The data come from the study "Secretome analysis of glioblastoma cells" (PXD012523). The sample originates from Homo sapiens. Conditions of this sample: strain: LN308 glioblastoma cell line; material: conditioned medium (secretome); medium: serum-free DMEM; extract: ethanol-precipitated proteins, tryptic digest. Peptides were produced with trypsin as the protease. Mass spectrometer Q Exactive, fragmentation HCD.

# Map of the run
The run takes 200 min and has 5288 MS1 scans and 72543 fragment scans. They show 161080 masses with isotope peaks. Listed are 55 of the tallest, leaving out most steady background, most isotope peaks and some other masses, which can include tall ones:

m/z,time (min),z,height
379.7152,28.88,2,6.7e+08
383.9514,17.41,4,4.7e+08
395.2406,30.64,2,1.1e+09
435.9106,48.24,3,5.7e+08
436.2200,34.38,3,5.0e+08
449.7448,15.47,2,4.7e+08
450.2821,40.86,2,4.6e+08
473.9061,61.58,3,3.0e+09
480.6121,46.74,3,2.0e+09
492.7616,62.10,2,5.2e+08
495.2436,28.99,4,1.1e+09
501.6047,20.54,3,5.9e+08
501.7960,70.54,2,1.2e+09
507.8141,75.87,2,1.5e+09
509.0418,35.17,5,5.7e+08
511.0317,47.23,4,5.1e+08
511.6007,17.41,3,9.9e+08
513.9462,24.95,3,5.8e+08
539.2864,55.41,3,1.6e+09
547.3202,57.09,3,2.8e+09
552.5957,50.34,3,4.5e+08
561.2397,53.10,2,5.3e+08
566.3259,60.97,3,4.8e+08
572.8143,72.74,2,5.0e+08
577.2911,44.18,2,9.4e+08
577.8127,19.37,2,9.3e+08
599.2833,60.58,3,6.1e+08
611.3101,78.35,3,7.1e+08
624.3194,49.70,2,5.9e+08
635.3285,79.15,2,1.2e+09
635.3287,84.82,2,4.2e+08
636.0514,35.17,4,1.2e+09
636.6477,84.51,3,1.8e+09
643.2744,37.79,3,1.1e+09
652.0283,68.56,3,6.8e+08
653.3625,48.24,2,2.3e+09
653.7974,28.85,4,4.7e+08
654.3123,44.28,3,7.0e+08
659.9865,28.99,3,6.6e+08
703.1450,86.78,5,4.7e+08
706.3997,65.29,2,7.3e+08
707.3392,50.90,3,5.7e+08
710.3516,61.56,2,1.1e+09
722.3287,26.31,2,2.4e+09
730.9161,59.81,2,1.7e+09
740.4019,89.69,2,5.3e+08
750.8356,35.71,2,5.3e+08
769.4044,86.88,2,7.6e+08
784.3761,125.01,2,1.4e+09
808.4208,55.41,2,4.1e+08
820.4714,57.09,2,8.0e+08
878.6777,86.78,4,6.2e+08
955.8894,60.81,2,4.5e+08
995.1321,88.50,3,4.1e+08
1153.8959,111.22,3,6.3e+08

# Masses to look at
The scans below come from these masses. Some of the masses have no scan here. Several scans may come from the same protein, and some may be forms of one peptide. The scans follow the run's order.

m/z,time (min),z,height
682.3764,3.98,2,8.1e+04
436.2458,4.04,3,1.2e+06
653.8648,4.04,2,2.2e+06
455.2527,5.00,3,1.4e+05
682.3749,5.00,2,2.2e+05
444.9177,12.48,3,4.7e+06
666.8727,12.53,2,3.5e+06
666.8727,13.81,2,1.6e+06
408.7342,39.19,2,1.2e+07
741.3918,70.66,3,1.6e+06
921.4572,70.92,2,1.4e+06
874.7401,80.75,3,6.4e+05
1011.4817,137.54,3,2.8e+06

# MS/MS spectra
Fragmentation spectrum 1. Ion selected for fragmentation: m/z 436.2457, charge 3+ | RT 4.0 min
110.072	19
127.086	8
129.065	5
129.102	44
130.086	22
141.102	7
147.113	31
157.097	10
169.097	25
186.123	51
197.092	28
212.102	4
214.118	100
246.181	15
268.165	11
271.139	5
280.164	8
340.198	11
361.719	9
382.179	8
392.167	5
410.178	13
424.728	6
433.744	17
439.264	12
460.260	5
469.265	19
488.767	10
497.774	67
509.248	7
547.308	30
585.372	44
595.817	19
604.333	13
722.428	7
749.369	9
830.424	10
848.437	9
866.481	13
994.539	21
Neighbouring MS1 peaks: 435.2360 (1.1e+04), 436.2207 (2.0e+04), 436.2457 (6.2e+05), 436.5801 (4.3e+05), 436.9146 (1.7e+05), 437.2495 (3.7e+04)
Labelled peaks:
| m/z | ion |
|---|---|
| 147.113 | y1 |
| 246.181 | y2 |
| 585.372 | y5 |
| 722.428 | y6 |
| 361.719 | y6^2+ |
| 866.481 | y8 |
| 433.744 | y8^2+ |
| 469.265 | y9^2+ |
| 994.539 | y10 |
| 497.774 | y10^2+ |
| 547.308 | y11^2+ |
| 604.333 | y12^2+ |
| 214.118 | b2 |
| 129.102 | y1-18 |
| 130.086 | y1-17 |
| 460.260 | y9-18^2+ |
| 488.767 | y10-18^2+ |
| 595.817 | y12-17^2+ |
| 197.092 | b2-17 |
| 186.123 | a2 |
| 129.065 | internal-GA |
| 157.097 | internal-VG |
| 212.102 | internal-PN |
| 271.139 | internal-NVG |
| 340.198 | internal-PNK |
| 439.264 | internal-PNKV |
| 110.072 | imm. H |
Candidate peptides:
* VNVGAGSHPNKVK: 99%
From: Filamin-A (FLNA, P21333)

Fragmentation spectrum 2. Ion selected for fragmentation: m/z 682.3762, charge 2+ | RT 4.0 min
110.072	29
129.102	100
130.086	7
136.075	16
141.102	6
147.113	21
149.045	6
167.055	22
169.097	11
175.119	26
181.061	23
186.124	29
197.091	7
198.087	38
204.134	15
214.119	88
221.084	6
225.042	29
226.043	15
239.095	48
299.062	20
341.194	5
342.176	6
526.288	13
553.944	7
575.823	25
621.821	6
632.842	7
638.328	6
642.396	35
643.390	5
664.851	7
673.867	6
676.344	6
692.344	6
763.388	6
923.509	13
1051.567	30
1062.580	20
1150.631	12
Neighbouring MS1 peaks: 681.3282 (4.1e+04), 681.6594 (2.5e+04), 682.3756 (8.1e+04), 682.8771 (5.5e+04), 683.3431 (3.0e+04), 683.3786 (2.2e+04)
Against scan 1, this peptide measures about 57.02 Da heavier. The peaks in common include that scan's b2 and y1. Moved by the same mass, divided by the ion's charge: scan 1's y5 to 642.396, y8 to 923.509, y10 to 1051.567, y10^2+ to 526.288, y11^2+ to 575.823.
Labelled peaks:
| m/z | ion |
|---|---|
| 147.113 | y1 |
| 642.396 | y5 |
| 923.509 | y8 |
| 1051.567 | y10 |
| 526.288 | y10^2+ |
| 1150.631 | y11 |
| 575.823 | y11^2+ |
| 632.842 | y12^2+ |
| 214.119 | b2 |
| 129.102 | y1-18 |
| 130.086 | y1-17 |
| 197.091 | b2-17 |
| 186.124 | a2 |
| 673.867 | parent-17^2+ |
| 342.176 | internal-NVGA |
| 110.072 | imm. H |
Candidate peptides:
* VNVGAGSHPNK[Carbamidomethyl]VK: 70%
From: Filamin-A (FLNA, P21333), if the peptide is right

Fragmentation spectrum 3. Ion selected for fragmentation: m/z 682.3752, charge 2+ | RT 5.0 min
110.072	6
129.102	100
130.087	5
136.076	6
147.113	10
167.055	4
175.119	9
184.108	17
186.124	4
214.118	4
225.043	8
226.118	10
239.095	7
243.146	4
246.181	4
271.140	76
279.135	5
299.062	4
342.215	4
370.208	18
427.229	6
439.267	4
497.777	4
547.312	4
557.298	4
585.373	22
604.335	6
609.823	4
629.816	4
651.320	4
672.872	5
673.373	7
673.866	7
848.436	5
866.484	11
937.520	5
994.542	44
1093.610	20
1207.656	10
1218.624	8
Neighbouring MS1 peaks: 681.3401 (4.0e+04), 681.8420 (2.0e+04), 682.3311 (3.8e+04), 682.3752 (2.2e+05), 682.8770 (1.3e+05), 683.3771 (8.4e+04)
Relative to scan 1, this peptide measures about 57.02 Da heavier. Shared peaks include scan 1's y1, y2, y5, y8, y10, y10^2+, y11^2+ and y12^2+. Shifted by that mass: scan 1's b2 to 271.140.
Labelled peaks:
| m/z | ion |
|---|---|
| 147.113 | y1 |
| 246.181 | y2 |
| 585.373 | y5 |
| 866.484 | y8 |
| 937.520 | y9 |
| 994.542 | y10 |
| 497.777 | y10^2+ |
| 1093.610 | y11 |
| 547.312 | y11^2+ |
| 1207.656 | y12 |
| 604.335 | y12^2+ |
| 271.140 | b2 |
| 370.208 | b3 |
| 427.229 | b4 |
| 130.087 | y1-17 |
| 129.102 | a1 |
| 243.146 | a2 |
| 342.215 | a3 |
| 673.373 | parent-18^2+ |
| 673.866 | parent-17^2+ |
| 186.124 | internal-NV-28 |
| 214.118 | internal-NV |
| 439.267 | internal-PNKV |
| 110.072 | imm. H |
Candidate peptides:
* [Carbamidomethyl]-VNVGAGSHPNKVK: 85%
From: Filamin-A (FLNA, P21333)

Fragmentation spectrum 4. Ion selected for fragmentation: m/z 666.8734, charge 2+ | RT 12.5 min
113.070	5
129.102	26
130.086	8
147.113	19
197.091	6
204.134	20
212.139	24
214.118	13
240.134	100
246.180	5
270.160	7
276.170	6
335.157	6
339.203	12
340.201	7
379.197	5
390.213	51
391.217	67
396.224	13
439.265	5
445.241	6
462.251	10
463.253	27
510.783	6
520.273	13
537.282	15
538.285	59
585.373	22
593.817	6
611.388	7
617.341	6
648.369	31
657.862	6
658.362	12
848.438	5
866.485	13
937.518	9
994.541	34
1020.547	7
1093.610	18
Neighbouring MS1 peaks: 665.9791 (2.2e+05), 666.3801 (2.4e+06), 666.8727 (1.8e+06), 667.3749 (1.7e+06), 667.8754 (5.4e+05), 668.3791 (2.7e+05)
Compared with scan 1, the neutral mass is about 26.02 Da heavier. Shared peaks include that scan's y1, y2, y5, y8 and y10. Shifted by that mass: scan 1's b2 to 240.134.
Labelled peaks:
| m/z | ion |
|---|---|
| 147.113 | y1 |
| 246.180 | y2 |
| 585.373 | y5 |
| 866.485 | y8 |
| 937.518 | y9 |
| 994.541 | y10 |
| 1093.610 | y11 |
| 240.134 | b2 |
| 339.203 | b3 |
| 396.224 | b4 |
| 593.817 | b12^2+ |
| 129.102 | y1-18 |
| 130.086 | y1-17 |
| 379.197 | b4-17 |
| 212.139 | a2 |
| 657.862 | parent-18^2+ |
| 658.362 | parent-17^2+ |
| 214.118 | internal-NV |
| 340.201 | internal-PNK |
| 439.265 | internal-PNKV |
Candidate peptides:
* [Delta:H(2)C(2)]-VNVGAGSHPNKVK: 65%
From: Filamin-A (FLNA, P21333), if the peptide is right

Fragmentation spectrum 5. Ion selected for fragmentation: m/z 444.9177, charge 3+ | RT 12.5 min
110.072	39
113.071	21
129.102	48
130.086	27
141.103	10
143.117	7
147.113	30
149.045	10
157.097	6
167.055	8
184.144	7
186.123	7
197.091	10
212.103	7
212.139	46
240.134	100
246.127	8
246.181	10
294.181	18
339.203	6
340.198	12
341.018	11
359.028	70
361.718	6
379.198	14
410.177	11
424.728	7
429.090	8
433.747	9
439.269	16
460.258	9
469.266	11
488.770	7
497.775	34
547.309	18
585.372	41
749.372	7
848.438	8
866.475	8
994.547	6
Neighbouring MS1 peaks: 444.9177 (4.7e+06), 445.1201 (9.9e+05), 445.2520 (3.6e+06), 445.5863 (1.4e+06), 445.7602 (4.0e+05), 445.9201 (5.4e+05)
Against scan 1, this peptide measures about 26.02 Da heavier. Shared peaks include scan 1's y2, y5, y6^2+, y8^2+, y9^2+, y10, y10^2+ and y11^2+. Shifted by that mass: scan 1's b2 to 240.134.
Labelled peaks:
| m/z | ion |
|---|---|
| 147.113 | y1 |
| 246.181 | y2 |
| 585.372 | y5 |
| 361.718 | y6^2+ |
| 433.747 | y8^2+ |
| 469.266 | y9^2+ |
| 994.547 | y10 |
| 497.775 | y10^2+ |
| 547.309 | y11^2+ |
| 240.134 | b2 |
| 339.203 | b3 |
| 129.102 | y1-18 |
| 130.086 | y1-17 |
| 460.258 | y9-18^2+ |
| 488.770 | y10-18^2+ |
| 379.198 | b4-17 |
| 212.139 | a2 |
| 157.097 | internal-VG |
| 212.103 | internal-PN |
| 340.198 | internal-PNK |
| 439.269 | internal-PNKV |
| 110.072 | imm. H |
Candidate peptides:
* [Delta:H(2)C(2)]-VNVGAGSHPNKVK: 85%
From: Filamin-A (FLNA, P21333)

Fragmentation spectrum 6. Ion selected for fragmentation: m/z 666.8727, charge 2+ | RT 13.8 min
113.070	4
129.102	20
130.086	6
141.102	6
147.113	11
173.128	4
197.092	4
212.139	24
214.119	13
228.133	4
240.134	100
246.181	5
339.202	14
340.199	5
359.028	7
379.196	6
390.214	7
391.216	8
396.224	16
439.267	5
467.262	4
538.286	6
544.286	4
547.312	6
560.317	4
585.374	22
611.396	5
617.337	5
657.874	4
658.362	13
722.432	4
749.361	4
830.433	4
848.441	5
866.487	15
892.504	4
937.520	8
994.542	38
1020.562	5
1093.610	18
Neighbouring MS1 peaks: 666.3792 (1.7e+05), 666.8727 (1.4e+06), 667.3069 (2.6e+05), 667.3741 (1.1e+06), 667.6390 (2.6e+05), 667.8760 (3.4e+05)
The same neutral mass as scan 5, at another charge. Recurring here: that scan's b2, b3, y1, y2, y5, y10 and y11^2+.
Labelled peaks:
| m/z | ion |
|---|---|
| 147.113 | y1 |
| 246.181 | y2 |
| 585.374 | y5 |
| 722.432 | y6 |
| 866.487 | y8 |
| 937.520 | y9 |
| 994.542 | y10 |
| 1093.610 | y11 |
| 547.312 | y11^2+ |
| 240.134 | b2 |
| 339.202 | b3 |
| 396.224 | b4 |
| 467.262 | b5 |
| 544.286 | b11^2+ |
| 129.102 | y1-18 |
| 130.086 | y1-17 |
| 379.196 | b4-17 |
| 212.139 | a2 |
| 439.267 | a5 |
| 657.874 | parent-18^2+ |
| 658.362 | parent-17^2+ |
| 214.119 | internal-NV |
| 228.133 | internal-VGA |
| 340.199 | internal-PNK |
Candidate peptides:
* [Delta:H(2)C(2)]-VNVGAGSHPNKVK: 65%
From: Filamin-A (FLNA, P21333), if the peptide is right

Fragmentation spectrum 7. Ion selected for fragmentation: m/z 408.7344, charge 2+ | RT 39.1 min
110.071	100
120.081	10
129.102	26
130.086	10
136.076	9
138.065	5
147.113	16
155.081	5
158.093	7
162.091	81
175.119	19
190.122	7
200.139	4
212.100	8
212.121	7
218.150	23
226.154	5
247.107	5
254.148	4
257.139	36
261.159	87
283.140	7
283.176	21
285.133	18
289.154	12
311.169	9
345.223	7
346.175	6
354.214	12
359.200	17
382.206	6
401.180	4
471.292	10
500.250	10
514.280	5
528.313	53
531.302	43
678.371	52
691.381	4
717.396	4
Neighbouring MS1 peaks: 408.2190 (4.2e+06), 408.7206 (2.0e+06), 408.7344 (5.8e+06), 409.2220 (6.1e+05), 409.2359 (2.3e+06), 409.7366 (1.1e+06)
Labelled peaks:
| m/z | ion |
|---|---|
| 147.113 | y1 |
| 218.150 | y2 |
| 471.292 | y5 |
| 528.313 | y6 |
| 691.381 | y7 |
| 289.154 | b2 |
| 346.175 | b3 |
| 500.250 | b5 |
| 129.102 | y1-18 |
| 130.086 | y1-17 |
| 200.139 | y2-18 |
| 261.159 | a2 |
| 254.148 | internal-PGV |
| 311.169 | internal-GPGV |
| 136.076 | imm. Y |
Candidate peptides:
* [Delta:H(2)C(2)]-VYGPGVAK: 80%
From: Filamin-A (FLNA, P21333), if the peptide is right

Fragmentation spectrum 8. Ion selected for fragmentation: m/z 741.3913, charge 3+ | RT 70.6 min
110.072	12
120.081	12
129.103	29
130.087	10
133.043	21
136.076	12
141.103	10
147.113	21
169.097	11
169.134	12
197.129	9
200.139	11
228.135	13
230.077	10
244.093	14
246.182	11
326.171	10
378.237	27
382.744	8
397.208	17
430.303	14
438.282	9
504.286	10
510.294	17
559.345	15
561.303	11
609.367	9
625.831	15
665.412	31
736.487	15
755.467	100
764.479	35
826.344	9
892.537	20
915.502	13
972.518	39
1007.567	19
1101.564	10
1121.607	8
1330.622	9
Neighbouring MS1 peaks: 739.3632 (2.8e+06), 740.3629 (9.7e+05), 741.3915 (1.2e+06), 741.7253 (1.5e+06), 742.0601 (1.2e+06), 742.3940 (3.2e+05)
Labelled peaks:
| m/z | ion |
|---|---|
| 147.113 | y1 |
| 246.182 | y2 |
| 430.303 | y4 |
| 559.345 | y5 |
| 755.467 | y7 |
| 378.237 | y7^2+ |
| 915.502 | y8 |
| 972.518 | y9 |
| 1101.564 | y10 |
| 1330.622 | y12 |
| 169.097 | b2 |
| 438.282 | b4 |
| 665.412 | b6 |
| 764.479 | b7 |
| 382.744 | b7^2+ |
| 892.537 | b8 |
| 1007.567 | b9 |
| 504.286 | b9^2+ |
| 1121.607 | b10 |
| 561.303 | b10^2+ |
| 625.831 | b11^2+ |
| 129.103 | y1-18 |
| 130.087 | y1-17 |
| 141.103 | a2 |
| 736.487 | a7 |
| 169.134 | internal-PV-28 |
| 197.129 | internal-PV |
| 200.139 | internal-VQ-28 |
| 228.135 | internal-VQ |
| 230.077 | internal-DN |
| 244.093 | internal-QD |
| 326.171 | internal-PVE |
| 397.208 | internal-PVEA |
| 510.294 | internal-PVEAL |
| 133.043 | imm. C(cam) |
Candidate peptides:
* APLRVQVQDNEGC[Carbamidomethyl]PVEALVK: 99%
From: Filamin-A (FLNA, P21333)

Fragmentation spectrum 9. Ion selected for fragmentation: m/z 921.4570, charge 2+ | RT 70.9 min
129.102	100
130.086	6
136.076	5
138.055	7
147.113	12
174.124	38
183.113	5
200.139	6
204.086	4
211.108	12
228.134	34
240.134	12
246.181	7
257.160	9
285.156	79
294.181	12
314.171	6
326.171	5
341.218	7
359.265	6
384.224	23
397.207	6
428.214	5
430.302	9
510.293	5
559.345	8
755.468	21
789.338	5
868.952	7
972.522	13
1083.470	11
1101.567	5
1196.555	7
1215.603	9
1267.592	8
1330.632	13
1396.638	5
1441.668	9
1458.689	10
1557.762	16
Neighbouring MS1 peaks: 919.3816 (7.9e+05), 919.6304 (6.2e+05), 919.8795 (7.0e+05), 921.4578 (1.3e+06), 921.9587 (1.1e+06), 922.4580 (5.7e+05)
Relative to scan 8, this peptide measures about 380.25 Da lighter. Shared peaks include that scan's y1, y2, y4, y5, y7, y9, y10 and y12. Moved by the same mass: that scan's b6 to 285.156 (b2 here), b7 to 384.224 (b3 here).
Labelled peaks:
| m/z | ion |
|---|---|
| 147.113 | y1 |
| 246.181 | y2 |
| 359.265 | y3 |
| 430.302 | y4 |
| 559.345 | y5 |
| 755.468 | y7 |
| 972.522 | y9 |
| 1101.567 | y10 |
| 1215.603 | y11 |
| 1330.632 | y12 |
| 1458.689 | y13 |
| 1557.762 | y14 |
| 285.156 | b2 |
| 384.224 | b3 |
| 130.086 | y1-17 |
| 1441.668 | y13-17 |
| 129.102 | a1 |
| 257.160 | a2 |
| 200.139 | internal-QV-28 |
| 228.134 | internal-QV |
| 314.171 | internal-EAL |
| 326.171 | internal-PVE |
| 397.207 | internal-PVEA |
| 510.293 | internal-PVEAL |
Candidate peptides:
* [Carbamidomethyl]-VQVQDNEGC[Carbamidomethyl]PVEALVK: 70%
From: Filamin-A (FLNA, P21333), if the peptide is right

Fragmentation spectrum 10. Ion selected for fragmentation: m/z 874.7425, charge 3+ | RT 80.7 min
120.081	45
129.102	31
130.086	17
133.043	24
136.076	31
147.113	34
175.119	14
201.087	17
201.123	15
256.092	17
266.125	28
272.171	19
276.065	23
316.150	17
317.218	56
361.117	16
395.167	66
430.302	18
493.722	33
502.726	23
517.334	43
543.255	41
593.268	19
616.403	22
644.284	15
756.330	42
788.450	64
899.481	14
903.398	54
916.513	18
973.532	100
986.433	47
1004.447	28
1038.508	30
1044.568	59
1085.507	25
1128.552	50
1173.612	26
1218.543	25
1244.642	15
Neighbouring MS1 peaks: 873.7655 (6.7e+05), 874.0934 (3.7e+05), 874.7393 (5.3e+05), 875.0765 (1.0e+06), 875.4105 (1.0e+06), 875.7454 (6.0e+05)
Labelled peaks:
| m/z | ion |
|---|---|
| 147.113 | y1 |
| 317.218 | y3 |
| 430.302 | y4 |
| 517.334 | y5 |
| 616.403 | y6 |
| 788.450 | y8 |
| 916.513 | y9 |
| 973.532 | y10 |
| 1044.568 | y11 |
| 1173.612 | y12 |
| 1244.642 | y13 |
| 266.125 | b2 |
| 395.167 | b3 |
| 593.268 | b5 |
| 756.330 | b6 |
| 903.398 | b7 |
| 1004.447 | b8 |
| 502.726 | b8^2+ |
| 1218.543 | b10 |
| 129.102 | y1-18 |
| 130.086 | y1-17 |
| 899.481 | y9-17 |
| 986.433 | b8-18 |
| 493.722 | b8-18^2+ |
| 1085.507 | b9-18 |
| 543.255 | b9-18^2+ |
| 201.087 | internal-AE |
| 201.123 | internal-TV |
| 276.065 | internal-DC[Carbamidomethyl] |
| 316.150 | internal-TVD |
| 361.117 | internal-C[Carbamidomethyl]AE |
| 120.081 | imm. F |
| 133.043 | imm. C(cam) |
| 136.076 | imm. Y |
Candidate peptides:
* [Carbamidomethyl]-AHEPTYFTVDC[Carbamidomethyl]AEAGQGDVSIGIK: 55%
* AH[Carbamidomethyl]EPTYFTVDC[Carbamidomethyl]AEAGQGDVSIGIK: 15%
Localization is not certain.
From: Filamin-A (FLNA, P21333), if the peptide is right

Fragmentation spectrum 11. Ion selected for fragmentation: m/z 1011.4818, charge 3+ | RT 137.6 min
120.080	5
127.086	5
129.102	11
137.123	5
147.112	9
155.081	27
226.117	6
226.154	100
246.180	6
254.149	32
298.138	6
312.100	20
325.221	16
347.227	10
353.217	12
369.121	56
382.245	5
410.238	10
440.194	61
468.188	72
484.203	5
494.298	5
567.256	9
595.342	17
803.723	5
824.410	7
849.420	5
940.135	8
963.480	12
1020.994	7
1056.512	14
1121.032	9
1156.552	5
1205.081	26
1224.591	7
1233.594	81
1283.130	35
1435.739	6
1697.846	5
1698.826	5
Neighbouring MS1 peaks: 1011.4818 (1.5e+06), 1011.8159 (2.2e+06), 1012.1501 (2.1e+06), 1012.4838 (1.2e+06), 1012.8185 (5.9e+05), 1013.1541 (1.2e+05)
Labelled peaks:
| m/z | ion |
|---|---|
| 147.112 | y1 |
| 246.180 | y2 |
| 347.227 | y3 |
| 494.298 | y4 |
| 595.342 | y5 |
| 824.410 | y7 |
| 1435.739 | y12 |
| 1697.846 | y14 |
| 849.420 | y14^2+ |
| 963.480 | y16^2+ |
| 1020.994 | y17^2+ |
| 1056.512 | y18^2+ |
| 1121.032 | y19^2+ |
| 1156.552 | y20^2+ |
| 1205.081 | y21^2+ |
| 1233.594 | y22^2+ |
| 1283.130 | y23^2+ |
| 940.135 | y26^3+ |
| 312.100 | b3 |
| 369.121 | b4 |
| 468.188 | b5 |
| 567.256 | b6 |
| 129.102 | y1-18 |
| 1224.591 | y22-18^2+ |
| 440.194 | a5 |
| 127.086 | internal-PG-28 |
| 155.081 | internal-PG |
| 226.117 | internal-APG |
| 254.149 | internal-PGV |
| 298.138 | internal-PAE |
| 353.217 | internal-PGVV |
| 410.238 | internal-PGVVG |
| 484.203 | internal-PAEAD |
| 120.080 | imm. F |
Candidate peptides:
* C[Pyro-carbamidomethyl]APGVVGPAEADIDFDIIRNDNDTFTVK: 70%
From: Filamin-A (FLNA, P21333), if the peptide is right

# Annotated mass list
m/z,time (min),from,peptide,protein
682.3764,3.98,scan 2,VNVGAGSHPNK[Carbamidomethyl]VK (uncertain),"FLNA, if the peptide is right"
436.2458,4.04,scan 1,VNVGAGSHPNKVK,FLNA
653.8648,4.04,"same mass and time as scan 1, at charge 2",VNVGAGSHPNKVK,FLNA
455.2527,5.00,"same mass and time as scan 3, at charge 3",[Carbamidomethyl]-VNVGAGSHPNKVK,FLNA
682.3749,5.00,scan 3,[Carbamidomethyl]-VNVGAGSHPNKVK,FLNA
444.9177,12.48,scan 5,[Delta:H(2)C(2)]-VNVGAGSHPNKVK,FLNA
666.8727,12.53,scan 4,[Delta:H(2)C(2)]-VNVGAGSHPNKVK (uncertain),"FLNA, if the peptide is right"
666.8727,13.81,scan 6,[Delta:H(2)C(2)]-VNVGAGSHPNKVK (uncertain),"FLNA, if the peptide is right"
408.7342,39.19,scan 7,[Delta:H(2)C(2)]-VYGPGVAK (uncertain),"FLNA, if the peptide is right"
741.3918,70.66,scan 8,APLRVQVQDNEGC[Carbamidomethyl]PVEALVK,FLNA
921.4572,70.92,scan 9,[Carbamidomethyl]-VQVQDNEGC[Carbamidomethyl]PVEALVK (uncertain),"FLNA, if the peptide is right"
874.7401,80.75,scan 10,[Carbamidomethyl]-AHEPTYFTVDC[Carbamidomethyl]AEAGQGDVSIGIK (uncertain),"FLNA, if the peptide is right"
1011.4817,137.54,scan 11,C[Pyro-carbamidomethyl]APGVVGPAEADIDFDIIRNDNDTFTVK (uncertain),"FLNA, if the peptide is right"

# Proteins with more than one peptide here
- Scans 1, 3, 5 and 8: 2 peptides of Filamin-A (FLNA, P21333). These scans cover residues 705-724 and 761-773 of its 2647 residues. Scans 2, 4, 6, 7, 9, 10 and 11 may belong here too.